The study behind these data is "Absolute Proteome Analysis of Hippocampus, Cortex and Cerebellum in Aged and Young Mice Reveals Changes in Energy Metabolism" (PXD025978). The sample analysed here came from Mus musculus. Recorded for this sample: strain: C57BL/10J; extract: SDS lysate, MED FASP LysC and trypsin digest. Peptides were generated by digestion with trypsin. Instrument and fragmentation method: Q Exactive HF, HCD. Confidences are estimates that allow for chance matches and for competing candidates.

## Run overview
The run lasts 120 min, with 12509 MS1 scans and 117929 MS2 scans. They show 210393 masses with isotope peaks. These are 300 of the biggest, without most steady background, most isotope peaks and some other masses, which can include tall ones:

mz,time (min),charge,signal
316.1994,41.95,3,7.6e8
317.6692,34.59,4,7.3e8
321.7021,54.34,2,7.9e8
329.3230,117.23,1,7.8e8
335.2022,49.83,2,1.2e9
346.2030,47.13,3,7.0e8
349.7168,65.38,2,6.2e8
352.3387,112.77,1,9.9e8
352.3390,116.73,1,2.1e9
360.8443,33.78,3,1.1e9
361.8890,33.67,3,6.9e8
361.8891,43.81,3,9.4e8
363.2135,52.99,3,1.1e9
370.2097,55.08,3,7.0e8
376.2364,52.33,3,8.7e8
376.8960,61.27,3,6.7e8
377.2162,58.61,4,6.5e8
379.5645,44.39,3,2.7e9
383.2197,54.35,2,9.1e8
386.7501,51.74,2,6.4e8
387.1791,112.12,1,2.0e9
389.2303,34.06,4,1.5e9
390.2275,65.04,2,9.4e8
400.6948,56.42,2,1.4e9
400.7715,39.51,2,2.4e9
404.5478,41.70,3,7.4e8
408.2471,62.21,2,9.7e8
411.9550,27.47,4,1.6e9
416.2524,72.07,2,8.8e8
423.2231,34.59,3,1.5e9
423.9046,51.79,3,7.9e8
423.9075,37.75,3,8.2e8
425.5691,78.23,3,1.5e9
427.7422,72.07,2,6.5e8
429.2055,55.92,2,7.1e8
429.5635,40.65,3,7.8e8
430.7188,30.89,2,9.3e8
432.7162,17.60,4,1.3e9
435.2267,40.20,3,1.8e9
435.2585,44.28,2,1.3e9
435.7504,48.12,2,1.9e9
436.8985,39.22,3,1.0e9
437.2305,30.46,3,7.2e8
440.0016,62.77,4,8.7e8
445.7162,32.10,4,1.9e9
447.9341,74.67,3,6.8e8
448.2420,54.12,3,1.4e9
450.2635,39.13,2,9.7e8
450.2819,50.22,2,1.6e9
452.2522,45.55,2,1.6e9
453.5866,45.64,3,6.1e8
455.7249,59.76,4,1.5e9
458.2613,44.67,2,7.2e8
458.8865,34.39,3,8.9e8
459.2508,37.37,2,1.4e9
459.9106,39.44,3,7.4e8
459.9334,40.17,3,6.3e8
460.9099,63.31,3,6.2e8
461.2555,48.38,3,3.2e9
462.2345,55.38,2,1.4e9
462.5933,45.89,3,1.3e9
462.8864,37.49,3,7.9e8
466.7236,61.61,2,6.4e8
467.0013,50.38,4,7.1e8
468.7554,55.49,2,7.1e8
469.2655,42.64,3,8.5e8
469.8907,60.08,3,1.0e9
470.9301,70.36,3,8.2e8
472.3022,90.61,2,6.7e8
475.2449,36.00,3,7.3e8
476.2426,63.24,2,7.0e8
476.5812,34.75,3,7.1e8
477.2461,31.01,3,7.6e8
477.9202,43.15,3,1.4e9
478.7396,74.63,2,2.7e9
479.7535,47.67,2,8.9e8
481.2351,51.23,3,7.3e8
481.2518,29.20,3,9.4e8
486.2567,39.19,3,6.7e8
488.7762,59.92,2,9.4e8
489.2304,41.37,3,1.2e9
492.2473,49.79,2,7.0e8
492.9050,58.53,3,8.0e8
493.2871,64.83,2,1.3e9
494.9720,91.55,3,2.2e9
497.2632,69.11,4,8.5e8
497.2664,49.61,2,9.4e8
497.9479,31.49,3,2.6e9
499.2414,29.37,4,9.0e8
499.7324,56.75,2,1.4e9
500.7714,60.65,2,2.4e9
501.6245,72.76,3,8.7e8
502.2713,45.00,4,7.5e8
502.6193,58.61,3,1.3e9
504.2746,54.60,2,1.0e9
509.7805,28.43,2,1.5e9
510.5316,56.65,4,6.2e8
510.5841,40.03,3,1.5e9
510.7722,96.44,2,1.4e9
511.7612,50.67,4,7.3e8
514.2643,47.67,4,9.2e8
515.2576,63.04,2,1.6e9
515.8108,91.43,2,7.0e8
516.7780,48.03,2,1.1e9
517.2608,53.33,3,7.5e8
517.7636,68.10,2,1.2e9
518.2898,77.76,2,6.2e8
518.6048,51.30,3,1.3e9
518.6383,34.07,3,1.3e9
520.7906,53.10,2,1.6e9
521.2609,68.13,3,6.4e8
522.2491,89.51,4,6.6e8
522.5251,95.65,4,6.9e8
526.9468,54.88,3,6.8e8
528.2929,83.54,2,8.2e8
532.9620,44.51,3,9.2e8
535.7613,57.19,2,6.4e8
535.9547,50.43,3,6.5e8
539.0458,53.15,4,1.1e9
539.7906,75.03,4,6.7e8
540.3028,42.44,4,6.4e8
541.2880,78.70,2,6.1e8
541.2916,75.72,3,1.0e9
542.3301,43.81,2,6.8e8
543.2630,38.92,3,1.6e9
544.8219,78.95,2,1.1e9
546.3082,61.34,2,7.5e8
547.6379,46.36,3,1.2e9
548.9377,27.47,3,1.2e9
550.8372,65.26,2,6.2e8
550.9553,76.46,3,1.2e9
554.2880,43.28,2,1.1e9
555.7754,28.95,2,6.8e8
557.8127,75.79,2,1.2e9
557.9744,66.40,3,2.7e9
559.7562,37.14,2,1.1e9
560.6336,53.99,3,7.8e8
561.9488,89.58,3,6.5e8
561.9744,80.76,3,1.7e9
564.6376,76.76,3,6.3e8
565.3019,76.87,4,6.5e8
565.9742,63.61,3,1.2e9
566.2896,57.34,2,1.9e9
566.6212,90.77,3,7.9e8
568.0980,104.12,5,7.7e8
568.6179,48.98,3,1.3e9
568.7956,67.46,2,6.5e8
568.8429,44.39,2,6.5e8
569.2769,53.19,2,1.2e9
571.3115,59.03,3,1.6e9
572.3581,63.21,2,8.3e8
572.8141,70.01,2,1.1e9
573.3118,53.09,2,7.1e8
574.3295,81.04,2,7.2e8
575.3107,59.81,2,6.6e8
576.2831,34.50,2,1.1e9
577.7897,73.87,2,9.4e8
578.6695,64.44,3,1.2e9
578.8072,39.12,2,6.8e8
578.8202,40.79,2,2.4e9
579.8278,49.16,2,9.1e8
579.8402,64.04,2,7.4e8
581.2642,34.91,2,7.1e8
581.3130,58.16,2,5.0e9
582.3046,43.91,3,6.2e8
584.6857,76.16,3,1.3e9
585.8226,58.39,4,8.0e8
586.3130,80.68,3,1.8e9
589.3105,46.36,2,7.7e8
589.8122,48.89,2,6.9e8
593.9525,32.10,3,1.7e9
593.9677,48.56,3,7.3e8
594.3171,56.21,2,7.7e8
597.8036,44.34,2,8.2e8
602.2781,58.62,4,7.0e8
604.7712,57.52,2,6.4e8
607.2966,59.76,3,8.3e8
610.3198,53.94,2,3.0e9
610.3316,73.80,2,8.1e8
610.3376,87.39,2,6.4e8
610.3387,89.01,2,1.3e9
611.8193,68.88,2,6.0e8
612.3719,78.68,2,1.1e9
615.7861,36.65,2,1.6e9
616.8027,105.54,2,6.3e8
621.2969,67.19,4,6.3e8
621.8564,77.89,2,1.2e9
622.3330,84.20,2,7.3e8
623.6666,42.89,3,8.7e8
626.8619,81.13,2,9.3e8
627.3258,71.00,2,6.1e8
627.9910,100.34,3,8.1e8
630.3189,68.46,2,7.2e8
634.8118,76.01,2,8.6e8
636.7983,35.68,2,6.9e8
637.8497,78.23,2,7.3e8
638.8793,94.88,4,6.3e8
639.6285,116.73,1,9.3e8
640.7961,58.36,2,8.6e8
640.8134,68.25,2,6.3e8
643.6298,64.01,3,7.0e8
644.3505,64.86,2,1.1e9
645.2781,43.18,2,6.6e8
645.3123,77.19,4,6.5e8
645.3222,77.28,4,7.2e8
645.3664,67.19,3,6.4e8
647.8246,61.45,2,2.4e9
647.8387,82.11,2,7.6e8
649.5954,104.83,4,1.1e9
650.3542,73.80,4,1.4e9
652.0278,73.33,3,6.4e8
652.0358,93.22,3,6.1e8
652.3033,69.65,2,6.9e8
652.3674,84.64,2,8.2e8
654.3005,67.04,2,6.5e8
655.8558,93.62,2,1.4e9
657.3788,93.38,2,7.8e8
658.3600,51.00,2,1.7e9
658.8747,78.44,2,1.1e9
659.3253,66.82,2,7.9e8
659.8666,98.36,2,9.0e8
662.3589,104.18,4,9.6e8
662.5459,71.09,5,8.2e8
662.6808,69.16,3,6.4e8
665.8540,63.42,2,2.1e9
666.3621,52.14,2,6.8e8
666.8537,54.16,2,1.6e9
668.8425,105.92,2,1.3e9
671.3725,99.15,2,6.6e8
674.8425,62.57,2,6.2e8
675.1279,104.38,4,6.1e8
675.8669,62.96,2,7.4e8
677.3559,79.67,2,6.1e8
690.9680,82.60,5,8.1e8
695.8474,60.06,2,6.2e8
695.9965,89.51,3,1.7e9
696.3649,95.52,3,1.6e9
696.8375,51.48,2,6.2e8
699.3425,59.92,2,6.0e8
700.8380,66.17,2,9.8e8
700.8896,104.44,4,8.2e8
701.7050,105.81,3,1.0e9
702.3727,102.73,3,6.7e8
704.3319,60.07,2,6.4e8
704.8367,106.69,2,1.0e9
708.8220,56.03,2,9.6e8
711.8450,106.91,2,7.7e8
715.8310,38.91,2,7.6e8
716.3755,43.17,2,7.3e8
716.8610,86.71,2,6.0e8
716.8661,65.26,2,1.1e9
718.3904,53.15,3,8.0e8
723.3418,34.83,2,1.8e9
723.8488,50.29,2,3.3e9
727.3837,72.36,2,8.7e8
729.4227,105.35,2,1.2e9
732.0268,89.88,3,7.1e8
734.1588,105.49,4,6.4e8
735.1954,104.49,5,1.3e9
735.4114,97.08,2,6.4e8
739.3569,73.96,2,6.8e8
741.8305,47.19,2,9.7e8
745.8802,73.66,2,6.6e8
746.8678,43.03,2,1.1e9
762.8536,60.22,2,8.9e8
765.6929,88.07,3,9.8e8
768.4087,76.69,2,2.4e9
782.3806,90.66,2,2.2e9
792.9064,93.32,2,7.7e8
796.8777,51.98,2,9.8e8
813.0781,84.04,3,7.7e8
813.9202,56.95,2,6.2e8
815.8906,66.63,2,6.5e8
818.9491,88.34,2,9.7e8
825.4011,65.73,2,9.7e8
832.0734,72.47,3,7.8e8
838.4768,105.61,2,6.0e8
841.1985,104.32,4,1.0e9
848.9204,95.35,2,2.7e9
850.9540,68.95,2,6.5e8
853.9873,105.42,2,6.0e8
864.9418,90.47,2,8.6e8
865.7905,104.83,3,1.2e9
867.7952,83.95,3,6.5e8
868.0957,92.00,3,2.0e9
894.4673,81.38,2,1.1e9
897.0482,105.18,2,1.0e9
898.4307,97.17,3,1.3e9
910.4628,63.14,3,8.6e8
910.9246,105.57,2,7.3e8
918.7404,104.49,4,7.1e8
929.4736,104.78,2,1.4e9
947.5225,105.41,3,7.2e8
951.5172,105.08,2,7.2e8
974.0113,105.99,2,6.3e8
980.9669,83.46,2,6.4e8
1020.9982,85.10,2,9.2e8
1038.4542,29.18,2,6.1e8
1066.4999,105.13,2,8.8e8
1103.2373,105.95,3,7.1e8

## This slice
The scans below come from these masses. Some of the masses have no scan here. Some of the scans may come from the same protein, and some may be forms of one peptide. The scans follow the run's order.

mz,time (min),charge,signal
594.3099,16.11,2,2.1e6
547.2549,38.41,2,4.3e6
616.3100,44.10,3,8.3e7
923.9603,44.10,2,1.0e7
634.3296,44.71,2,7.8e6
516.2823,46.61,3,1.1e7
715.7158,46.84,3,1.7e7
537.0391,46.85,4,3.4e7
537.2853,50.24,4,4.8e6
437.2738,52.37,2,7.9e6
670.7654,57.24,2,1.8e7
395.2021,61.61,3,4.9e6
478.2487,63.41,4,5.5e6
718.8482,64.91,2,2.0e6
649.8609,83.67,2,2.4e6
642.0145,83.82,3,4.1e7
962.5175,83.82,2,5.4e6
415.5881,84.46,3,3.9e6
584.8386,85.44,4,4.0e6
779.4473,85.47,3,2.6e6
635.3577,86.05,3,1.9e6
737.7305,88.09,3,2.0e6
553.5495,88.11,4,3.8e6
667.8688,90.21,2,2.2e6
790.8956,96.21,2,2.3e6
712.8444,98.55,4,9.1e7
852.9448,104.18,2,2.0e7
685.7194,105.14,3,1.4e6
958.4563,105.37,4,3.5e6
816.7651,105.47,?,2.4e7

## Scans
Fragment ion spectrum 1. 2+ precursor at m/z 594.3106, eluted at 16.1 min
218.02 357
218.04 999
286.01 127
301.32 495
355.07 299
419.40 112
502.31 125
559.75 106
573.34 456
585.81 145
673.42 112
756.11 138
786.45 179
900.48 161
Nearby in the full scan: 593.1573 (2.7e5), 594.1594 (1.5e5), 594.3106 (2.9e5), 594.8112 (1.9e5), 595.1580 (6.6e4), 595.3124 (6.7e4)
Peptide: (ac)-SGTNNVAQARK
Assignment confidence: fairly confident
Ion assignments: [(573.34, "y5"), (786.45, "y7"), (900.48, "y8"), (502.31, "y4")]

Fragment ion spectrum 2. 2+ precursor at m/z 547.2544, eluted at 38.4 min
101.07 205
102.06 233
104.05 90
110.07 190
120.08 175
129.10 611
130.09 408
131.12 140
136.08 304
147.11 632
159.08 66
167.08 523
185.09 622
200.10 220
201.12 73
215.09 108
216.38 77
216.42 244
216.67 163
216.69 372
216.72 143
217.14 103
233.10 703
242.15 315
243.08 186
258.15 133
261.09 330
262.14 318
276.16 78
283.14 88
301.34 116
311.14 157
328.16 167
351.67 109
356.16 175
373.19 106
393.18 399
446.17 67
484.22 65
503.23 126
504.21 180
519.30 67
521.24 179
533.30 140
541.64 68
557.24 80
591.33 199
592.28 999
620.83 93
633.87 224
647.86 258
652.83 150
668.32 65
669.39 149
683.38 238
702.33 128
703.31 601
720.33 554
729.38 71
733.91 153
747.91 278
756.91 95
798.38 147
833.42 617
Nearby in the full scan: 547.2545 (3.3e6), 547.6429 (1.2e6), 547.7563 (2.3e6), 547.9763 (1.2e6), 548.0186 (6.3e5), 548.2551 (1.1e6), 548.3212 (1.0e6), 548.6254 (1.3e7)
Peptide: EMLQAQMDK
Assignment confidence: confident
Ion assignments: [(592.28, "y5"), (233.10, "a2"), (147.11, "y1"), (833.42, "y7"), (129.10, "y1-H2O"), (703.31, "y6-NH3"), (720.33, "y6"), (130.09, "y1-NH3"), (393.18, "y3"), (261.09, "b2"), (262.14, "y2"), (242.15, "LQ internal"), (102.06, "a1"), (200.10, "QA internal"), (101.07, "immonium Q"), (243.08, "b2-H2O"), (504.21, "y4-NH3"), (521.24, "y4"), (356.16, "b3-H2O"), (328.16, "QAQ internal"), (702.33, "y6-H2O"), (503.23, "y4-H2O"), (351.67, "y6-H2O++"), (373.19, "MLQ internal"), (104.05, "immonium M"), (446.17, "AQMD internal"), (484.22, "b4-H2O")]

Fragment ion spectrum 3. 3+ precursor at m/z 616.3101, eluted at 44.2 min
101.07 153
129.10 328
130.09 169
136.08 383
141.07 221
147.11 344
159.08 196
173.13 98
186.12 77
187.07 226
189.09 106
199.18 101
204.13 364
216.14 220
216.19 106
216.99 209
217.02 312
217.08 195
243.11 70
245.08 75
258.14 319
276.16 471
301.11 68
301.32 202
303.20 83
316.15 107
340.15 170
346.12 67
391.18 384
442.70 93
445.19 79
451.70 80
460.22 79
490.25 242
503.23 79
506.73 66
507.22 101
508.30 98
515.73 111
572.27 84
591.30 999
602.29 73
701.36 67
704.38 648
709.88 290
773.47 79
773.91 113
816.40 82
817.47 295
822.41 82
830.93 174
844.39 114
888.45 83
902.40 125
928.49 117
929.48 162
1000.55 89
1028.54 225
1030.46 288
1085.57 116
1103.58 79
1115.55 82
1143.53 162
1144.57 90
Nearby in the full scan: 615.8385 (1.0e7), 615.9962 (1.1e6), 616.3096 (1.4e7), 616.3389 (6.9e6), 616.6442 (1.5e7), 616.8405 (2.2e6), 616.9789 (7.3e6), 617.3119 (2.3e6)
Peptide: ADNQTRDTQLITVDEK
Assignment confidence: confident
Ion assignments: [(591.30, "y5"), (704.38, "y6"), (276.16, "y2"), (391.18, "y3"), (147.11, "y1"), (129.10, "y1-H2O"), (258.14, "y2-H2O"), (817.47, "y7"), (709.88, "y12++"), (1030.46, "b9"), (490.25, "y4"), (187.07, "b2"), (159.08, "a2"), (217.08, "DT internal"), (830.93, "y14++"), (130.09, "y1-NH3"), (1143.53, "b10"), (101.07, "immonium Q"), (902.40, "b8"), (928.49, "y8-NH3"), (773.91, "y13++"), (515.73, "b9++"), (316.15, "TVD internal"), (189.09, "DT-CO internal"), (507.22, "b9-NH3++"), (442.70, "b8-H2O++"), (1144.57, "y10-NH3"), (572.27, "b10++"), (888.45, "y15++"), (822.41, "y14-NH3++"), (1115.55, "a10"), (451.70, "b8++"), (445.19, "TVDE internal"), (245.08, "DE internal"), (243.11, "NQ internal"), (301.11, "b3"), (701.36, "y12-NH3++"), (506.73, "b9-H2O++")]

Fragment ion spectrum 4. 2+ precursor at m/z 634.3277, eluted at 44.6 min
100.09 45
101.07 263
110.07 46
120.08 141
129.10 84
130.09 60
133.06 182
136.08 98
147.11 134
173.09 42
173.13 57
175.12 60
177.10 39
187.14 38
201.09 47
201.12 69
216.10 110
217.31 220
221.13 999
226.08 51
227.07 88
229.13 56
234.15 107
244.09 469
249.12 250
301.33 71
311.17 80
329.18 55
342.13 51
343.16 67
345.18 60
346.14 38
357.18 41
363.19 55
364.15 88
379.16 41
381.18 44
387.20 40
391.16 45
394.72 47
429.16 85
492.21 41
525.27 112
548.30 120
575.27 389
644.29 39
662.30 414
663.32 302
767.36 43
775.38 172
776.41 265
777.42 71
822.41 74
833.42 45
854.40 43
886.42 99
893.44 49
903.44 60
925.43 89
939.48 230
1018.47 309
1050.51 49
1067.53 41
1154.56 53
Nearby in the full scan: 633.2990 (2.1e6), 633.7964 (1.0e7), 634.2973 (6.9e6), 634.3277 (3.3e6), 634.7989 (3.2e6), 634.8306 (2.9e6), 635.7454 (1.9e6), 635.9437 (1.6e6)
Peptide: LSQYLDSSQVK
Assignment confidence: confident
Ion assignments: [(663.32, "y6"), (776.41, "y7"), (101.07, "immonium Q"), (939.48, "y8"), (147.11, "y1"), (548.30, "y5"), (525.27, "y9-H2O++"), (136.08, "immonium Y"), (129.10, "y1-H2O"), (311.17, "b3-H2O"), (201.12, "b2"), (130.09, "y1-NH3"), (173.13, "a2"), (329.18, "b3"), (1154.56, "y10"), (1050.51, "y9-NH3"), (1067.53, "y9"), (379.16, "SQY internal")]

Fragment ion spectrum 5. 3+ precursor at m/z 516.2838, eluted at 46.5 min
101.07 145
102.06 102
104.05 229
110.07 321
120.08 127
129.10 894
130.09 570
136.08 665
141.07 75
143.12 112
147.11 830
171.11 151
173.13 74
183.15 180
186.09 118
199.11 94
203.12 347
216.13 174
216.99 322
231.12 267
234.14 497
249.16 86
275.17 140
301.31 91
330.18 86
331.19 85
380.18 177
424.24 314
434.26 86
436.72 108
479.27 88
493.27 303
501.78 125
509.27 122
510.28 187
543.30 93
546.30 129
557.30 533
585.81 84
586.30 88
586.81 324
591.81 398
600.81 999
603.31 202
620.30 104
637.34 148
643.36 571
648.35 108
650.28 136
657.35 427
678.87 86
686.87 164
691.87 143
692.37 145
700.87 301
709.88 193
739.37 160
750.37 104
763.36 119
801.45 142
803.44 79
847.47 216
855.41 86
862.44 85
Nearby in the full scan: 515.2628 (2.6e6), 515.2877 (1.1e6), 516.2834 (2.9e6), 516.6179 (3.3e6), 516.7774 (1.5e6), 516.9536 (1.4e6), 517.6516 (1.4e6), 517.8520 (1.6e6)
Peptide: MRRGEELLQSLSK
Assignment confidence: confident
Ion assignments: [(600.81, "b10++"), (129.10, "y1-H2O"), (147.11, "y1"), (130.09, "y1-NH3"), (557.30, "b9++"), (234.14, "y2"), (657.35, "b11++"), (591.81, "b10-H2O++"), (493.27, "b8++"), (700.87, "b12++"), (104.05, "immonium M"), (510.28, "prec-H2O+++"), (380.18, "b6++"), (216.13, "y2-H2O"), (692.37, "b12-H2O++ M+1"), (101.07, "immonium Q"), (691.87, "b12-H2O++"), (436.72, "b7++"), (648.35, "b11-H2O++"), (102.06, "immonium E"), (543.30, "y10-H2O++"), (434.26, "y4"), (855.41, "b7-NH3")]

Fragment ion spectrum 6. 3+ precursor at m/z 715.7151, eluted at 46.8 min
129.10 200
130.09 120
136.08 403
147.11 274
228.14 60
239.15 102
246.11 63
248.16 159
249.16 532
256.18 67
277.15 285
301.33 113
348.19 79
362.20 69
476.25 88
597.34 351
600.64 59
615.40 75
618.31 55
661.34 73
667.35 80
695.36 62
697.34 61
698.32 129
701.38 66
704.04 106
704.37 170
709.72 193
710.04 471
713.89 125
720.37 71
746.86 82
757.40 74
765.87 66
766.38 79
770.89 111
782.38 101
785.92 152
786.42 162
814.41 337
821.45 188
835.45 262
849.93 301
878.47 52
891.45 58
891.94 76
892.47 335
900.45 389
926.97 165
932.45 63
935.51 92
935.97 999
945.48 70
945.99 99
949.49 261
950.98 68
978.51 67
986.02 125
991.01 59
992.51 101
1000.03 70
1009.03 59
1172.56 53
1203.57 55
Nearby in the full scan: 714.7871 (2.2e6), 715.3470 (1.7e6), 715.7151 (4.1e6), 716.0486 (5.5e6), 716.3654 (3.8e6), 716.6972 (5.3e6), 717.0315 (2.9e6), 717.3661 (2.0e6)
Peptide: VRIFVPARNNMQSGVNNTK
Assignment confidence: confident
Ion assignments: [(710.04, "prec-NH3+++"), (892.47, "b16++"), (147.11, "y1"), (835.45, "b15++"), (949.49, "b17++"), (129.10, "y1-H2O"), (709.72, "prec-H2O+++"), (786.42, "b14++ M+1"), (248.16, "y2"), (785.92, "b14++"), (713.89, "b12++"), (130.09, "y1-NH3"), (239.15, "b2-NH3"), (476.25, "y4"), (766.38, "y14++ M+1"), (615.40, "b5"), (757.40, "b13++"), (945.48, "y17++"), (1000.03, "b18++"), (362.20, "y3"), (256.18, "b2"), (765.87, "y14++"), (991.01, "b18-H2O++")]

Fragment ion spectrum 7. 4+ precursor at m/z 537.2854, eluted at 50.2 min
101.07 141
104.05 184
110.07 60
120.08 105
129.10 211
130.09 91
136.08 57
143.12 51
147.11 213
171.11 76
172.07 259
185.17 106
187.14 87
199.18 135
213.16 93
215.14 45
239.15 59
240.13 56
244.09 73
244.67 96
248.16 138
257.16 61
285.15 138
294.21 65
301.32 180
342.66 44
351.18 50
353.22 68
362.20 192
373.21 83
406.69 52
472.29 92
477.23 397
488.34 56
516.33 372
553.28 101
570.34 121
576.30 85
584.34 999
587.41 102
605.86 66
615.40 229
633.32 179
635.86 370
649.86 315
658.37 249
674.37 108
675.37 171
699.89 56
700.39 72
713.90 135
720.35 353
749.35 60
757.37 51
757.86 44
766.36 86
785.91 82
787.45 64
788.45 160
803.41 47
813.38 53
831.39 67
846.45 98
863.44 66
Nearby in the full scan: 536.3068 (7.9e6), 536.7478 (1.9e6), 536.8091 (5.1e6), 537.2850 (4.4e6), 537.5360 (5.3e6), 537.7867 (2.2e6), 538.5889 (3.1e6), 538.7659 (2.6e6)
Relative to scan 6, this peptide measures about 0.99 Da heavier. Shared peaks include scan 6's b5, b12++, b14++, y1, y2 and y3. Shifted by that mass, divided by the ion's charge: that scan's y4 to 477.23, y14++ to 766.36.
Peptide: VRIFVPARNNMQSGVN(deam)NTK
Assignment confidence: fairly confident
Next best: VRIFVPARNNMQSGVNN(deam)TK, doubtful
The peaks do not settle the modification site.
Ion assignments for the first candidate: [(584.34, "b10++"), (477.23, "y4"), (516.33, "b4"), (720.35, "y7"), (649.86, "b11++"), (615.40, "b5"), (147.11, "y1"), (129.10, "y1-H2O"), (362.20, "y3"), (104.05, "immonium M"), (633.32, "y6"), (101.07, "immonium Q"), (248.16, "y2"), (713.90, "b12++"), (120.08, "immonium F"), (587.41, "a5"), (553.28, "PARNN internal"), (130.09, "y1-NH3"), (766.36, "y14++"), (576.30, "y5"), (785.91, "b14++"), (831.39, "y8-NH3"), (239.15, "b2-NH3"), (488.34, "a4"), (757.86, "y14-NH3++")]

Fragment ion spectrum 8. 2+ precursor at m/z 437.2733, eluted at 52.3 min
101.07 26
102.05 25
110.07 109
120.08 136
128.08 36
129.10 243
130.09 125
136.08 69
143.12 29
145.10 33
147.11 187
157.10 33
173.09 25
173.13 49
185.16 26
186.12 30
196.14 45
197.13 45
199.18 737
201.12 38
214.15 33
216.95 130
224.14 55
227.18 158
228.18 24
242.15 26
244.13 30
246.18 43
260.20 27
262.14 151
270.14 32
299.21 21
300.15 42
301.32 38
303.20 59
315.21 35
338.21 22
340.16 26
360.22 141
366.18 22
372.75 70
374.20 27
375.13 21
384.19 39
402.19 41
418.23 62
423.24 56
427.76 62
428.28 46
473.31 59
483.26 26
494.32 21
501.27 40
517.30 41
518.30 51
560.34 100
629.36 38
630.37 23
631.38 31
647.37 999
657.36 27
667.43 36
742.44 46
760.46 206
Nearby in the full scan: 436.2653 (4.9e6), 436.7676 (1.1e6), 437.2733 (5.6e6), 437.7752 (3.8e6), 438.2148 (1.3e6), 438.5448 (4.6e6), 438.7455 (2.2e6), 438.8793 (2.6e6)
Peptide: LLSSLGGVK
Assignment confidence: confident
Ion assignments: [(647.37, "y7"), (199.18, "a2"), (129.10, "y1-H2O"), (760.46, "y8"), (147.11, "y1"), (227.18, "b2"), (360.22, "y4"), (130.09, "y1-NH3"), (560.34, "y6"), (303.20, "y3"), (473.31, "y5"), (173.13, "LS-CO internal"), (742.44, "y8-H2O"), (246.18, "y2"), (629.36, "y7-H2O"), (201.12, "LS internal"), (157.10, "GV internal"), (228.18, "b2 M+1")]

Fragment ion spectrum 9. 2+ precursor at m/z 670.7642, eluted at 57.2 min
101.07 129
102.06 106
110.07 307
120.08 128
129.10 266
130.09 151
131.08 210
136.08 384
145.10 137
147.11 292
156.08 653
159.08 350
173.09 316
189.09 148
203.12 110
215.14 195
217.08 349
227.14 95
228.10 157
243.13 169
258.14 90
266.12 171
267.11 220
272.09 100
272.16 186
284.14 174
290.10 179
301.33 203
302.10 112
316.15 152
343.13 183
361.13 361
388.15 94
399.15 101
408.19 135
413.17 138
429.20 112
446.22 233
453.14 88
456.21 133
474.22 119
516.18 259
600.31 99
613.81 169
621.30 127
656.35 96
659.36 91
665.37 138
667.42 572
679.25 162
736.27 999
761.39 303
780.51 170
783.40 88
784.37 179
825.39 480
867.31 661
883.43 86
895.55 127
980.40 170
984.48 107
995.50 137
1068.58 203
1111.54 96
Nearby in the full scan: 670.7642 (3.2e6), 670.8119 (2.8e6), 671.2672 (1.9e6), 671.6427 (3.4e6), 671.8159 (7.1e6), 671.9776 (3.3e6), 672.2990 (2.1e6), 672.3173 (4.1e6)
Peptide: ASSDLMGYCEQH
Assignment confidence: confident
Ion assignments: [(736.27, "y6"), (867.31, "y7"), (156.08, "y1"), (136.08, "immonium Y"), (361.13, "b4"), (159.08, "b2"), (110.07, "immonium H"), (516.18, "y4"), (446.22, "a5"), (267.11, "y2-NH3"), (131.08, "a2"), (343.13, "b4-H2O"), (290.10, "SSD internal"), (284.14, "y2"), (266.12, "y2-H2O"), (980.40, "y8"), (679.25, "y5"), (228.10, "b3-H2O"), (316.15, "SDL internal"), (413.17, "y3"), (456.21, "b5-H2O"), (101.07, "immonium Q"), (474.22, "b5"), (102.06, "immonium E"), (272.09, "SSD-H2O internal"), (453.14, "GYCE internal")]

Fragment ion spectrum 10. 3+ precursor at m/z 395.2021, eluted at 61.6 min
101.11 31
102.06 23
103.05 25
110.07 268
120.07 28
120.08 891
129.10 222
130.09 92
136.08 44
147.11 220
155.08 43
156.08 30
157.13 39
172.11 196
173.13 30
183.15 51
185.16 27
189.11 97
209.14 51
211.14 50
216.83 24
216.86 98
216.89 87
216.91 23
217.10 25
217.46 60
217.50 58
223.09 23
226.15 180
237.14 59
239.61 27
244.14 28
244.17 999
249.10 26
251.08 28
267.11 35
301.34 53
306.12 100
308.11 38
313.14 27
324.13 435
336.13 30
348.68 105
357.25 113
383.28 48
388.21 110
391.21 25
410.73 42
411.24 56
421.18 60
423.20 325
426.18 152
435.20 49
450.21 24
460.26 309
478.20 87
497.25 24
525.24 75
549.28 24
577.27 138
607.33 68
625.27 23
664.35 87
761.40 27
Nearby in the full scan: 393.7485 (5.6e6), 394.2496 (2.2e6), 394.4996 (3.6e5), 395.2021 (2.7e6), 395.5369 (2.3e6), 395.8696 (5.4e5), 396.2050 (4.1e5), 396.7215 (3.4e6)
Peptide: GEHVPGFCLPK
Assignment confidence: confident
Ion assignments: [(244.17, "y2"), (120.08, "immonium F"), (324.13, "b3"), (423.20, "b4"), (460.26, "y4"), (110.07, "immonium H"), (129.10, "y1-H2O"), (147.11, "y1"), (226.15, "y2-H2O"), (577.27, "b6"), (357.25, "y3"), (306.12, "b3-H2O"), (189.11, "CL-CO internal"), (130.09, "y1-NH3"), (664.35, "y6"), (607.33, "y5"), (237.14, "HV internal"), (183.15, "LP-CO internal"), (209.14, "HV-CO internal"), (211.14, "LP internal"), (155.08, "PG internal"), (308.11, "GFC internal"), (267.11, "EH internal"), (101.11, "immonium K"), (251.08, "FC internal"), (761.40, "y7"), (249.10, "EH-H2O internal"), (391.21, "HVPG internal"), (217.10, "CL internal"), (549.28, "a6"), (223.09, "FC-CO internal"), (102.06, "immonium E")]

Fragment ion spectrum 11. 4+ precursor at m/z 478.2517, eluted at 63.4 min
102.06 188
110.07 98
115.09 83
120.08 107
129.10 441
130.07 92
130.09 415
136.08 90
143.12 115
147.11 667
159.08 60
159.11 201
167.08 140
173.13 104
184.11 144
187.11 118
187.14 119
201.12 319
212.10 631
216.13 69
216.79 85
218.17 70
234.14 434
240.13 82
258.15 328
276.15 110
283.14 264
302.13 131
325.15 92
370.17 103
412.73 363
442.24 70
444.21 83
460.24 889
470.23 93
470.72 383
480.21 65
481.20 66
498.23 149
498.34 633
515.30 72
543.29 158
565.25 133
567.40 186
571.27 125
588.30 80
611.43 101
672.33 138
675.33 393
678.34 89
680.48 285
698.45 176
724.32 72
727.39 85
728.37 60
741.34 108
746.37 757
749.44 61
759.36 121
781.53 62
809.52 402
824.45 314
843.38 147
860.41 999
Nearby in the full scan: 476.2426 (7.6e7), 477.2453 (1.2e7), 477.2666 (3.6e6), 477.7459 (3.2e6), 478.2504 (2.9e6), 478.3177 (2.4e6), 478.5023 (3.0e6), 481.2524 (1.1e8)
Peptide: ASREVESVDLPNCHLIK
Assignment confidence: confident
Ion assignments: [(147.11, "y1"), (129.10, "y1-H2O"), (130.09, "y1-NH3"), (412.73, "y7++"), (824.45, "y7"), (102.06, "immonium E"), (543.29, "b5"), (672.33, "b6"), (759.36, "b7"), (187.14, "y3++"), (110.07, "immonium H"), (727.39, "y6"), (515.30, "a5"), (159.08, "b2")]

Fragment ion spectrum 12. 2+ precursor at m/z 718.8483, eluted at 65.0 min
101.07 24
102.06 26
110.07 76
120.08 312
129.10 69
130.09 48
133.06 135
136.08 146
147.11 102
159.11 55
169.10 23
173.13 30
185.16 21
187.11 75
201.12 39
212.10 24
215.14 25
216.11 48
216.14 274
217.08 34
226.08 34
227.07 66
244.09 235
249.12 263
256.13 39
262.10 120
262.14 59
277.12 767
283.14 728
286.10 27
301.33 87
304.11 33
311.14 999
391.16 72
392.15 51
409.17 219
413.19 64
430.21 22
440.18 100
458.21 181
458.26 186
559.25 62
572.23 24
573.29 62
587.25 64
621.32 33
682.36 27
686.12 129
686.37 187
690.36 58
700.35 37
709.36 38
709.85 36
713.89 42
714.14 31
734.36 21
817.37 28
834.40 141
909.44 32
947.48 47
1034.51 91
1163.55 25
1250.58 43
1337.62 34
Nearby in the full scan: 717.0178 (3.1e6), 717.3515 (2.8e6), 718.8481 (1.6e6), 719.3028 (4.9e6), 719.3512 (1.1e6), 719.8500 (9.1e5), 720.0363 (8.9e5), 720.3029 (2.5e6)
Peptide: VSSESINFDPVDK
Assignment confidence: confident
Ion assignments: [(120.08, "immonium F"), (458.26, "y4"), (834.40, "y7"), (147.11, "y1"), (1034.51, "y9"), (187.11, "b2"), (129.10, "y1-H2O"), (573.29, "y5"), (262.14, "y2"), (159.11, "a2"), (130.09, "y1-NH3"), (947.48, "y8"), (1250.58, "y11"), (256.13, "b3-H2O"), (709.85, "prec-H2O++"), (1337.62, "y12"), (817.37, "y7-NH3"), (102.06, "immonium E"), (1163.55, "y10"), (169.10, "b2-H2O")]

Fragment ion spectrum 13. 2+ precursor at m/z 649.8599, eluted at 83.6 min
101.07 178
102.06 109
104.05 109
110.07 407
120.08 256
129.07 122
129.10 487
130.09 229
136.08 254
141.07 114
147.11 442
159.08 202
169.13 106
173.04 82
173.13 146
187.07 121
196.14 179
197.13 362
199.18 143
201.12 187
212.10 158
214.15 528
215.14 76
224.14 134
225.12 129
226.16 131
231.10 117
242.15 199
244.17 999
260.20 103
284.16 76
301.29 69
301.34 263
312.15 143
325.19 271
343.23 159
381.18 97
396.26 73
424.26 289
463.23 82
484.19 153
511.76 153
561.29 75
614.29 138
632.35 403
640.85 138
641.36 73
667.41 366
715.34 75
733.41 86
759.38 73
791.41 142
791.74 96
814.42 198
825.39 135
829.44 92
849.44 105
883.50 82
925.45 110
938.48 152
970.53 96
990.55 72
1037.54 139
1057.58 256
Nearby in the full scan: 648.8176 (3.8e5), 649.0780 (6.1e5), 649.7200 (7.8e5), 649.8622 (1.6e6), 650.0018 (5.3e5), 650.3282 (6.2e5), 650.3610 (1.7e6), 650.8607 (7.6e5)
Peptide: QLSSCLPNIVPK
Assignment confidence: confident
Ion assignments: [(244.17, "y2"), (214.15, "a2"), (129.10, "y1-H2O"), (147.11, "y1"), (667.41, "y6"), (424.26, "PNIV internal"), (325.19, "LPN internal"), (1057.58, "y10"), (130.09, "y1-NH3"), (242.15, "b2"), (101.07, "a1"), (343.23, "y3"), (938.48, "b9-H2O"), (312.15, "b3-NH3"), (1037.54, "b10-H2O"), (640.85, "prec-H2O++"), (614.29, "b6-H2O"), (825.39, "b8-H2O"), (224.14, "b2-H2O"), (226.16, "y2-H2O"), (225.12, "b2-NH3"), (970.53, "y9"), (883.50, "y8")]

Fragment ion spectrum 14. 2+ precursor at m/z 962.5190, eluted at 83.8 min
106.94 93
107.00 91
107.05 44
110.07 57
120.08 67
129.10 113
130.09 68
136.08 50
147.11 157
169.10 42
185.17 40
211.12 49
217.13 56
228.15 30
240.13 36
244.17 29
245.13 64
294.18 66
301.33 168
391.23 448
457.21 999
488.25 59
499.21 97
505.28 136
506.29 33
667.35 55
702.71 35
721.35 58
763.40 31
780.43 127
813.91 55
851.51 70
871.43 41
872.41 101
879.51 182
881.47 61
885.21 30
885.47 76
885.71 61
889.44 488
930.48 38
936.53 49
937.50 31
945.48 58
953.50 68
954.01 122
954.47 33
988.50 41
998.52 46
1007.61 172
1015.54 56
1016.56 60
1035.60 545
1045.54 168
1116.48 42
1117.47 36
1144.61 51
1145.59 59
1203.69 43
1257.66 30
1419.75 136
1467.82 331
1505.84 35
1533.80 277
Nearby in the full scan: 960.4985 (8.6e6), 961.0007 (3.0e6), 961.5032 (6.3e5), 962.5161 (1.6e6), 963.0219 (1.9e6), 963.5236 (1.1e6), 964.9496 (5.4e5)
Peptide: ARNDPLLVGVPASENPFK
Assignment confidence: confident
Ion assignments: [(457.21, "b4"), (1035.60, "b10"), (889.44, "y8"), (391.23, "y3"), (1467.82, "y14"), (1533.80, "b15"), (879.51, "b8"), (1007.61, "a10"), (1045.54, "y10"), (147.11, "y1"), (505.28, "y4"), (1419.75, "b14"), (780.43, "b7"), (954.01, "prec-NH3++"), (129.10, "y1-H2O"), (872.41, "y8-NH3"), (499.21, "PASEN internal"), (851.51, "a8"), (953.50, "prec-H2O++"), (130.09, "y1-NH3"), (120.08, "immonium F"), (294.18, "y2"), (245.13, "PF internal"), (488.25, "y4-NH3"), (721.35, "y6"), (217.13, "PF-CO internal"), (667.35, "b6"), (1144.61, "y11"), (936.53, "b9"), (211.12, "b2-NH3"), (1203.69, "b12"), (169.10, "PA internal"), (988.50, "y9"), (871.43, "y8-H2O"), (763.40, "b7-NH3"), (228.15, "b2")]

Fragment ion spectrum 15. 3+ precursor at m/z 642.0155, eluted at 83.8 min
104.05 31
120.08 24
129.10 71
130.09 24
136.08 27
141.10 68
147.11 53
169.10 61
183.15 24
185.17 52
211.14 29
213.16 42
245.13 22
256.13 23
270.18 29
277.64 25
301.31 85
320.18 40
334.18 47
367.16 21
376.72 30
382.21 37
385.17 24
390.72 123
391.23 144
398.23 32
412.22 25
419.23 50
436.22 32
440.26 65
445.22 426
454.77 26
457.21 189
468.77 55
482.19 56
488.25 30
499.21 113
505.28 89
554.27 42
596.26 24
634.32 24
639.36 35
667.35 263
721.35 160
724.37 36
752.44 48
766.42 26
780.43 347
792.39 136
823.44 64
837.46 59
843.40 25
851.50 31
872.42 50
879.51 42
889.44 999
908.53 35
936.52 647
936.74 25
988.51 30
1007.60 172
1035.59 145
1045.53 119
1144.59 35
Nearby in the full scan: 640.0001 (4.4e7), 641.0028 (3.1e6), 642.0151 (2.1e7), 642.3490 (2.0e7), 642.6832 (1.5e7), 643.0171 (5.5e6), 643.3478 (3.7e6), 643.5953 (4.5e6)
Same neutral mass as scan 14, at another charge and at about the same time. Recurring here: scan 14's y1, y3, y4, y6, y8, y9, y10 and y11.
Peptide: ARNDPLLVGVPASENPFK
Assignment confidence: confident
Ion assignments: [(889.44, "y8"), (936.52, "b9"), (445.22, "y8++"), (780.43, "b7"), (667.35, "b6"), (457.21, "b4"), (1007.60, "a10"), (721.35, "y6"), (1035.59, "b10"), (391.23, "y3"), (792.39, "y7"), (390.72, "b7++"), (1045.53, "y10"), (499.21, "PASEN internal"), (505.28, "y4"), (129.10, "y1-H2O"), (141.10, "PA-CO internal"), (440.26, "b8++"), (169.10, "PA internal"), (468.77, "b9++"), (147.11, "y1"), (185.17, "LV-CO internal"), (872.42, "y8-NH3"), (752.44, "a7"), (334.18, "b6++"), (879.51, "b8"), (554.27, "b5"), (213.16, "LV internal"), (382.21, "b7-NH3++"), (908.53, "a9"), (1144.59, "y11"), (639.36, "a6"), (436.22, "y8-H2O++"), (988.51, "y9"), (488.25, "y4-NH3"), (270.18, "LVG internal"), (211.14, "PL internal"), (277.64, "b5++"), (130.09, "y1-NH3"), (385.17, "PASE internal"), (634.32, "y5"), (183.15, "PL-CO internal"), (120.08, "immonium F"), (596.26, "PASENP internal"), (256.13, "PAS internal"), (245.13, "PF internal")]

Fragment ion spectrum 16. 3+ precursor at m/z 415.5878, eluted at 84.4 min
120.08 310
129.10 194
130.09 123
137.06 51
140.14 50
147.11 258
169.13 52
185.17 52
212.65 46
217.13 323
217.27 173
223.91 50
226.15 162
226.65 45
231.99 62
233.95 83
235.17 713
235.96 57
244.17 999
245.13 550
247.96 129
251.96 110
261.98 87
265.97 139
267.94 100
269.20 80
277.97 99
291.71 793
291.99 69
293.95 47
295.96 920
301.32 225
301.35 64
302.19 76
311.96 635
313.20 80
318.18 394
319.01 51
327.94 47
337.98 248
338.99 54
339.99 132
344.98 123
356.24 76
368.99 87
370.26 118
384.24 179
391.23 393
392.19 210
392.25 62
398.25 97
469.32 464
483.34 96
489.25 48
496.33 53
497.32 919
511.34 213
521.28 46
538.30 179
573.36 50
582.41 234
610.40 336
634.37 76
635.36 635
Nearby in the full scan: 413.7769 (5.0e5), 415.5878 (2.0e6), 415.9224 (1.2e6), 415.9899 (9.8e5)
Peptide: VGRAILPFFPK
Assignment confidence: confident
Ion assignments: [(244.17, "y2"), (497.32, "b5"), (635.36, "y5"), (469.32, "a5"), (318.18, "y5++"), (391.23, "y3"), (610.40, "b6"), (120.08, "immonium F"), (147.11, "y1"), (582.41, "a6"), (129.10, "a2"), (538.30, "y4"), (384.24, "b4"), (226.15, "y2-H2O"), (130.09, "y1-NH3"), (398.25, "GRAI internal"), (313.20, "b3"), (356.24, "a4"), (489.25, "PFFP internal")]

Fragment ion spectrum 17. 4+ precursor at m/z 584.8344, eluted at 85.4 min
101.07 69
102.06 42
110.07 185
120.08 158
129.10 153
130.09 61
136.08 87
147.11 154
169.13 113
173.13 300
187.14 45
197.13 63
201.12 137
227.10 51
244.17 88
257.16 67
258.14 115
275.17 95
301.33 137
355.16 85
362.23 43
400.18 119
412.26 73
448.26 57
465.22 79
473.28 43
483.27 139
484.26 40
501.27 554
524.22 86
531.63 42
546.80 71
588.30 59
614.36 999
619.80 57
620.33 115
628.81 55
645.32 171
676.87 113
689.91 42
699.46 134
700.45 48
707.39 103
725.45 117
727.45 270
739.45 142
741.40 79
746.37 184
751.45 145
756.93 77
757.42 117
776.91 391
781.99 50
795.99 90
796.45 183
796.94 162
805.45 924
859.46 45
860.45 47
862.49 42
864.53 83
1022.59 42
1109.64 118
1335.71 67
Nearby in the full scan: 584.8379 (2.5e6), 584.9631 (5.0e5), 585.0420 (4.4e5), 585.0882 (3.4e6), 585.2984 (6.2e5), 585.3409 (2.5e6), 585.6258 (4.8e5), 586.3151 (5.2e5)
Peptide: RGVTSILPVLREGVLTGSPEQK
Assignment confidence: fairly confident
Ion assignments: [(614.36, "b6"), (805.45, "y15++"), (501.27, "b5"), (173.13, "VT-CO internal"), (727.45, "b7"), (746.37, "y7"), (796.45, "y15-H2O++"), (645.32, "y6"), (796.94, "y15-NH3++"), (147.11, "y1"), (129.10, "y1-H2O"), (739.45, "b14++"), (483.27, "b5-H2O"), (201.12, "VT internal"), (757.42, "y14++ M+1"), (258.14, "y2-NH3"), (169.13, "PV-CO internal"), (707.39, "y13++"), (275.17, "y2"), (795.99, "b15++"), (355.16, "PEQ internal"), (756.93, "y14++"), (101.07, "immonium Q"), (257.16, "y2-H2O"), (197.13, "PV internal"), (130.09, "y1-NH3"), (588.30, "y5"), (227.10, "PE internal"), (859.46, "y8"), (473.28, "a5"), (102.06, "immonium E"), (689.91, "b13++"), (1022.59, "b20-H2O++")]

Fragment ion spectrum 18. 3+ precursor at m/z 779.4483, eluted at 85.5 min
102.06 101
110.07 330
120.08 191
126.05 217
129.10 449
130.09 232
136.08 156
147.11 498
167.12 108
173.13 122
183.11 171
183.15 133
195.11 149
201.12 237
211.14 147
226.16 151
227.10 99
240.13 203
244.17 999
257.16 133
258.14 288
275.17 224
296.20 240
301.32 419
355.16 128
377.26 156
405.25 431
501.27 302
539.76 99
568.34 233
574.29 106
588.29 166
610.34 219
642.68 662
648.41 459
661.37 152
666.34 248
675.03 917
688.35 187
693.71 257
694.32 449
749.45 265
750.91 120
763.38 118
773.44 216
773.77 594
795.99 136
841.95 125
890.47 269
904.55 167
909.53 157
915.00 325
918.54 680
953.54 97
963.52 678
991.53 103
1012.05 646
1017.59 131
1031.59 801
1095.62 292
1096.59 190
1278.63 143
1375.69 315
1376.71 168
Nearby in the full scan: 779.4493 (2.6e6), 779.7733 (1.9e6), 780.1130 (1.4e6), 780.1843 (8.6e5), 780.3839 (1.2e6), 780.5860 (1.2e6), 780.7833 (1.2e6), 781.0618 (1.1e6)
Same neutral mass as scan 17, in a different charge state and at about the same time. Recurring here: scan 17's b5, b15++, y1, y2 and y5.
Peptide: RGVTSILPVLREGVLTGSPEQK
Assignment confidence: fairly confident
Ion assignments: [(1031.59, "b20++"), (918.54, "b18++"), (773.77, "prec-NH3+++"), (147.11, "y1"), (129.10, "y1-H2O"), (501.27, "b5"), (1095.62, "b21++"), (258.14, "y2-NH3"), (130.09, "y1-NH3"), (275.17, "y2"), (773.44, "prec-H2O+++"), (588.29, "y5"), (909.53, "b18-H2O++"), (795.99, "b15++"), (257.16, "y2-H2O"), (355.16, "PEQ internal"), (102.06, "immonium E"), (953.54, "y18-NH3++")]

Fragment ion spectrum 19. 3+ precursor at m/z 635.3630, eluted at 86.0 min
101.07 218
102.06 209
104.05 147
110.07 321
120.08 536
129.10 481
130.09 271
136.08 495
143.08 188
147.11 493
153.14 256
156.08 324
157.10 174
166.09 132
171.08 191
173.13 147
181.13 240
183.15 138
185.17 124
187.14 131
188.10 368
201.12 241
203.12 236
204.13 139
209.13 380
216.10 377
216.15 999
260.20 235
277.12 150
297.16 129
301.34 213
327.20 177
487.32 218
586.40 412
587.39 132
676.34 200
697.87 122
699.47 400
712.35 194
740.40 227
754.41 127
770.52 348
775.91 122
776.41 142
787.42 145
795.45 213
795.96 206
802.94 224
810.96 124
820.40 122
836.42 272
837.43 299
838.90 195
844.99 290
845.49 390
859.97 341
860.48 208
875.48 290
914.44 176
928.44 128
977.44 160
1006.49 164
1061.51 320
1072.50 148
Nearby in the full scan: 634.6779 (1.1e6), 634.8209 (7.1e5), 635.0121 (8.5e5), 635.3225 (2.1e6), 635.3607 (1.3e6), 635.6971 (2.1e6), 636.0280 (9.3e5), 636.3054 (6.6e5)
Peptide: NTVVRAYSDQAIVNLLK
Assignment confidence: fairly confident
Ion assignments: [(136.08, "immonium Y"), (147.11, "y1"), (129.10, "y1-H2O"), (586.40, "y5"), (699.47, "y6"), (845.49, "y15++ M+1"), (216.10, "b2"), (188.10, "a2"), (770.52, "y7"), (844.99, "y15++"), (130.09, "y1-NH3"), (260.20, "y2"), (487.32, "y4"), (101.07, "immonium Q"), (795.45, "y14++"), (327.20, "IVN internal"), (1006.49, "b9"), (787.42, "b7-NH3"), (187.14, "y3++"), (297.16, "b3-H2O")]

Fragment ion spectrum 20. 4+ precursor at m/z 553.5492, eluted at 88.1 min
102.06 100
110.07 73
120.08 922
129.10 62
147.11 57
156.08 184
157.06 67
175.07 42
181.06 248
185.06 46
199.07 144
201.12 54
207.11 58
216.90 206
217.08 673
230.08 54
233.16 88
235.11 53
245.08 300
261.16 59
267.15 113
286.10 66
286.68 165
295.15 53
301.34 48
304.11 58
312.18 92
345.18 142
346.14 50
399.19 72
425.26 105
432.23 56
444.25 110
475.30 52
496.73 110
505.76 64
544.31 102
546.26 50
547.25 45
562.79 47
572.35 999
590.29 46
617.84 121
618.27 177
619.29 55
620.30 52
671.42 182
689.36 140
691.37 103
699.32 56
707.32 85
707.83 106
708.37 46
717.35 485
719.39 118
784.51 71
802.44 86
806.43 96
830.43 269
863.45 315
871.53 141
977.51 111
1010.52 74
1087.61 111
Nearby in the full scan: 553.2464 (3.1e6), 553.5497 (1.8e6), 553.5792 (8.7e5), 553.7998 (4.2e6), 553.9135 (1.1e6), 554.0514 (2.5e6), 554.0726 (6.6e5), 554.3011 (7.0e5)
Peptide: STSRDAVLFFSESLVPTARK
Assignment confidence: confident
Ion assignments: [(572.35, "y5"), (120.08, "immonium F"), (217.08, "SE internal"), (717.35, "b7"), (830.43, "b8"), (671.42, "y6"), (618.27, "b6"), (286.68, "y5++"), (199.07, "SE-H2O internal"), (871.53, "y8"), (689.36, "a7"), (617.84, "y11++"), (267.15, "FF-CO internal"), (1087.61, "y10"), (977.51, "b9"), (691.37, "y12++"), (544.31, "y10++"), (102.06, "immonium E"), (233.16, "LF-CO internal"), (802.44, "a8"), (784.51, "y7"), (286.10, "SES-H2O internal"), (129.10, "y1-H2O"), (261.16, "LF internal"), (304.11, "SES internal"), (207.11, "FS-CO internal"), (147.11, "y1"), (201.12, "SL internal"), (235.11, "FS internal"), (295.15, "FF internal"), (475.30, "y4"), (562.79, "b10++"), (590.29, "a6"), (547.25, "b5")]

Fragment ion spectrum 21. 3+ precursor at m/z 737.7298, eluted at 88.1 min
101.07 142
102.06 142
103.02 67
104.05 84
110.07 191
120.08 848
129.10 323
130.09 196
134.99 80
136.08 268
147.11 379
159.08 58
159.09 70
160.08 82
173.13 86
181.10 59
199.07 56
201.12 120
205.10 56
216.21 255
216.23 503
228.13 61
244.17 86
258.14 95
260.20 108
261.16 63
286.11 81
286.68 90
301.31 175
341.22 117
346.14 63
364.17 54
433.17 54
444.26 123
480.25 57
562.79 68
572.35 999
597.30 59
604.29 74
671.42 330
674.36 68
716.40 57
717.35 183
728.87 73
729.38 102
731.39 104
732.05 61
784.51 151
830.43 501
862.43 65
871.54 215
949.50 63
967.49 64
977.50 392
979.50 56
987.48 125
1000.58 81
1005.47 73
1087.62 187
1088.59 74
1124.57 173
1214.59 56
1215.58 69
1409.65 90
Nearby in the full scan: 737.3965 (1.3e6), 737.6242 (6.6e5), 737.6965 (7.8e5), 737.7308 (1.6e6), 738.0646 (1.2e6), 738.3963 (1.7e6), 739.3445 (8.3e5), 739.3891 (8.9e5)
The same neutral mass as scan 20, in a different charge state and at about the same time. The peaks in common include that scan's b9, b10++, y1, y5, y5++, y6, y7 and y8.
Peptide: STSRDAVLFFSESLVPTARK
Assignment confidence: confident
Ion assignments: [(572.35, "y5"), (120.08, "immonium F"), (830.43, "b8"), (977.50, "b9"), (147.11, "y1"), (671.42, "y6"), (129.10, "y1-H2O"), (871.54, "y8"), (130.09, "y1-NH3"), (717.35, "b7"), (1124.57, "b10"), (784.51, "y7"), (102.06, "immonium E"), (201.12, "SL internal"), (286.68, "y5++"), (173.13, "SL-CO internal"), (1000.58, "y9"), (562.79, "b10++"), (261.16, "LF internal"), (597.30, "b11-H2O++"), (480.25, "b9-H2O++")]

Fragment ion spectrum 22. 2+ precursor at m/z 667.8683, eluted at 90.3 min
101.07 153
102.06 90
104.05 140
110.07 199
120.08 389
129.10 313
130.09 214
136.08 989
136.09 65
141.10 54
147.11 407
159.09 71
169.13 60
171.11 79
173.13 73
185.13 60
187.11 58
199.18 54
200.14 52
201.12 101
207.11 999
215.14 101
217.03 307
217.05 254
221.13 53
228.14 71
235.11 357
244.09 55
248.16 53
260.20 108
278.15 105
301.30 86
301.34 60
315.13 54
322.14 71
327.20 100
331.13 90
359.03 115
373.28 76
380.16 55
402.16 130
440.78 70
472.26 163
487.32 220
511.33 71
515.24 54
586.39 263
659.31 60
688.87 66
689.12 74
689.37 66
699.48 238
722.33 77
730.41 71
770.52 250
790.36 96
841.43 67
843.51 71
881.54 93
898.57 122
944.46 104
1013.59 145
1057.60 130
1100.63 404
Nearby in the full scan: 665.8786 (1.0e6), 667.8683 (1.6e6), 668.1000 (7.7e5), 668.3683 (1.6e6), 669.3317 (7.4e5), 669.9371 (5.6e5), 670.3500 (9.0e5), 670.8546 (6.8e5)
Relative to scan 19, the neutral mass is about 569.35 Da lighter. The peaks in common include scan 19's y1, y2, y4, y5, y6 and y7.
Peptide: AYSDQAIVNLLK
Assignment confidence: confident
Ion assignments: [(207.11, "a2"), (136.08, "immonium Y"), (147.11, "y1"), (1100.63, "y10"), (235.11, "b2"), (129.10, "y1-H2O"), (586.39, "y5"), (770.52, "y7"), (699.48, "y6"), (487.32, "y4"), (130.09, "y1-NH3"), (101.07, "immonium Q"), (1013.59, "y9"), (402.16, "SDQA internal"), (898.57, "y8"), (260.20, "y2"), (327.20, "IVN internal"), (881.54, "y8-NH3"), (331.13, "SDQ internal"), (373.28, "y3"), (228.14, "NL internal"), (322.14, "b3"), (185.13, "AI internal"), (244.09, "DQ internal"), (315.13, "DQA internal"), (200.14, "NL-CO internal")]

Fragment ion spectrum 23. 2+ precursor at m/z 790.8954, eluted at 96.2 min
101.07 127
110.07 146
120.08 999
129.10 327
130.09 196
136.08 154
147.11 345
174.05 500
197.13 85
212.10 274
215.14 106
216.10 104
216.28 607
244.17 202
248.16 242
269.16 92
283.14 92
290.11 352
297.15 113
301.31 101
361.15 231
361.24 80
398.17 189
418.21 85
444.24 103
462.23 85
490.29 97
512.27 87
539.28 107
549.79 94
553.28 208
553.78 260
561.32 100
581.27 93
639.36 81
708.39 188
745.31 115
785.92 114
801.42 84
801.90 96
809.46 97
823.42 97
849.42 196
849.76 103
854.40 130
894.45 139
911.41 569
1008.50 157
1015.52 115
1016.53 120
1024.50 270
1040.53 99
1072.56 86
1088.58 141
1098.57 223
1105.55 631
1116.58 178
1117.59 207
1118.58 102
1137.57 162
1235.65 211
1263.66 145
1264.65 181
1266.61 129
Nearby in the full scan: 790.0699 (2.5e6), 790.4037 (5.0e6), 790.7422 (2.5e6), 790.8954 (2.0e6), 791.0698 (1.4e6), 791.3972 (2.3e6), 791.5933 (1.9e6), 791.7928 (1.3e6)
Peptide: AGSVELLGAMAYCAPK
Assignment confidence: confident
Ion assignments: [(911.41, "y9"), (147.11, "y1"), (129.10, "y1-H2O"), (1024.50, "y10"), (244.17, "y2"), (130.09, "y1-NH3"), (1137.57, "y11"), (136.08, "immonium Y"), (1266.61, "y12"), (101.07, "a2"), (297.15, "b4-H2O"), (539.28, "b6-H2O"), (216.10, "b3"), (581.27, "y5"), (418.21, "y4")]

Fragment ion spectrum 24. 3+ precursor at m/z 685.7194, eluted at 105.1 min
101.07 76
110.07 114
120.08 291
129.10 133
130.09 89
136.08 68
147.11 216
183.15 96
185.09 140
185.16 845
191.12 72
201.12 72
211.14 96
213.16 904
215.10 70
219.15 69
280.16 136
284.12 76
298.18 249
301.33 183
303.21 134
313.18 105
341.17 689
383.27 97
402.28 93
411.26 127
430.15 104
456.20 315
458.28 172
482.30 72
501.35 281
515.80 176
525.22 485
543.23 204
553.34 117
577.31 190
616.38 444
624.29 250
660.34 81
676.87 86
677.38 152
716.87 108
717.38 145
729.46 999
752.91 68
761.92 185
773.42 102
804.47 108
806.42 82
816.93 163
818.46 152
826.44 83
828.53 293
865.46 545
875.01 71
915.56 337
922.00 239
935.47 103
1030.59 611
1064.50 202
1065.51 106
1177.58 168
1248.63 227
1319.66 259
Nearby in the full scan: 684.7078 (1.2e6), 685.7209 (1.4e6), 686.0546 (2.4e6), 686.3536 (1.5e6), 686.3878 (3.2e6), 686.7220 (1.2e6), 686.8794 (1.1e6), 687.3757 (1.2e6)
Peptide: LVLPSLLAALEEESWRTK
Assignment confidence: confident
Ion assignments: [(213.16, "b2"), (185.16, "a2"), (865.46, "y15++"), (1319.66, "y11"), (298.18, "LPS internal"), (922.00, "y16++"), (1248.63, "y10"), (147.11, "y1"), (1064.50, "y8"), (577.31, "y15+++"), (1177.58, "y9"), (816.93, "y14++"), (677.38, "y5"), (280.16, "LPS-H2O internal"), (129.10, "y1-H2O"), (411.26, "LPSL internal"), (553.34, "PSLLAA internal"), (716.87, "y12++"), (935.47, "y7"), (773.42, "y13++"), (130.09, "y1-NH3"), (806.42, "y6"), (660.34, "y11++"), (482.30, "PSLLA internal")]

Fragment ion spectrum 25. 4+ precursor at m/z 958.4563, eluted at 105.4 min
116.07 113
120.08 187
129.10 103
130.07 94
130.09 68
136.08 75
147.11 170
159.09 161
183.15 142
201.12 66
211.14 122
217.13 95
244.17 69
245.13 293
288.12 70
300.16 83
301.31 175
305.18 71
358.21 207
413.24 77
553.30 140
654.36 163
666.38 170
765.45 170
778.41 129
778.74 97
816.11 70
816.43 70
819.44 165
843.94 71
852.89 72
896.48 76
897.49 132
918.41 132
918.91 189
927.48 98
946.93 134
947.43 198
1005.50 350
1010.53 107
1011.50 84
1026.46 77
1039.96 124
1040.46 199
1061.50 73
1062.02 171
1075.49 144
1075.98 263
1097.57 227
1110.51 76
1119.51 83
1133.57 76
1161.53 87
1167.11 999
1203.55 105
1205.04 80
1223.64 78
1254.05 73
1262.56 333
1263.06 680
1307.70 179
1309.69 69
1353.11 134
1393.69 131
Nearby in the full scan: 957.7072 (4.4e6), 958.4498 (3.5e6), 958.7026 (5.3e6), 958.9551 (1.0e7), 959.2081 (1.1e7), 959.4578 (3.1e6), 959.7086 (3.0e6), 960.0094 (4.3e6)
Peptide: MEFDTRERWENPLMGWASTADPLSNMVLTFSAK
Assignment confidence: fairly confident
Ion assignments: [(1263.06, "b21++ M+1"), (1262.56, "b21++"), (1075.98, "b17++ M+1"), (1097.57, "y10"), (1040.46, "b16++ M+1"), (947.43, "b15++ M+1"), (918.91, "b14++ M+1"), (120.08, "immonium F"), (1307.70, "y12"), (666.38, "y6"), (147.11, "y1"), (765.45, "y7"), (654.36, "y12++"), (159.09, "immonium W"), (1075.49, "b17++"), (553.30, "y5"), (946.93, "b15++"), (918.41, "b14++"), (1039.96, "b16++"), (1010.53, "y9"), (129.10, "y1-H2O"), (1205.04, "b20++"), (896.48, "y8"), (1254.05, "b21-NH3++"), (852.89, "b13++"), (305.18, "y3"), (288.12, "TAD internal"), (130.09, "y1-NH3"), (201.12, "y2-NH3")]

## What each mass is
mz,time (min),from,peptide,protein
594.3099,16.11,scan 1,(ac)-SGTNNVAQARK,Gng7
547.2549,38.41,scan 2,EMLQAQMDK,Gcn1
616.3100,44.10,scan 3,ADNQTRDTQLITVDEK,Ndufs4
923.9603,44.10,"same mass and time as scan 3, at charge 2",ADNQTRDTQLITVDEK,Ndufs4
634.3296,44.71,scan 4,LSQYLDSSQVK,Gcn1
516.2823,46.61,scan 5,MRRGEELLQSLSK,Gcn1
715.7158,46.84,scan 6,VRIFVPARNNMQSGVNNTK,Ndufs4
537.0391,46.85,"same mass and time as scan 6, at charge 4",VRIFVPARNNMQSGVNNTK,Ndufs4
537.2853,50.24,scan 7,VRIFVPARNNMQSGVN(deam)NTK (site uncertain),Ndufs4
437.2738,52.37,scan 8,LLSSLGGVK,Gcn1
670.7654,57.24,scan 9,ASSDLMGYCEQH,Gng7
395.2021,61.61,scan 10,GEHVPGFCLPK,Gcn1
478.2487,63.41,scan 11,ASREVESVDLPNCHLIK,Pon2
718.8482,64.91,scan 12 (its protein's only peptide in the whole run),VSSESINFDPVDK,Il6st (rests on one peptide)
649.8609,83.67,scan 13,QLSSCLPNIVPK,Gcn1
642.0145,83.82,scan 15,ARNDPLLVGVPASENPFK,Gng7
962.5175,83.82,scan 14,ARNDPLLVGVPASENPFK,Gng7
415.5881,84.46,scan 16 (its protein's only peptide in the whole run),VGRAILPFFPK,Ace (rests on one peptide)
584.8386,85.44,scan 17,RGVTSILPVLREGVLTGSPEQK,Gcn1
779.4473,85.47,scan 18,RGVTSILPVLREGVLTGSPEQK,Gcn1
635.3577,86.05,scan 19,NTVVRAYSDQAIVNLLK,Gcn1
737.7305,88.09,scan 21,STSRDAVLFFSESLVPTARK,Gcn1
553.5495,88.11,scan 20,STSRDAVLFFSESLVPTARK,Gcn1
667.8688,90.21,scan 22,AYSDQAIVNLLK,Gcn1
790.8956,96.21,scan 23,AGSVELLGAMAYCAPK,Gcn1
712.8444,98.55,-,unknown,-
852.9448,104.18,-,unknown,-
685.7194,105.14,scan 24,LVLPSLLAALEEESWRTK,Gcn1
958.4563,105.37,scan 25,MEFDTRERWENPLMGWASTADPLSNMVLTFSAK,Ndufs4
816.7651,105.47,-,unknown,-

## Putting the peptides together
- Scans 1, 9, 14 and 15: 3 peptides of Guanine nucleotide-binding protein G(I)/G(S)/G(O) subunit gamma-7 (Gng7, Q61016). These scans cover residues 2-12 and 31-60 of its 68 residues.
- Scans 2, 4, 5, 8, 10, 13, 17, 18, 19, 20, 21, 22, 23 and 24: 12 peptides of Stalled ribosome sensor GCN1 (Gcn1, E9PVA8). These scans cover residues 591-599, 832-840, 1244-1254, 1497-1542, 1993-2012, 2248-2280 and 2605-2634 of its 2671 residues.
- Scans 3, 6, 7 and 25: 3 peptides of NADH dehydrogenase [ubiquinone] iron-sulfur protein 4, mitochondrial (Ndufs4, Q9CXZ1). These scans cover residues 43-58, 77-95 and 99-131 of its 175 residues.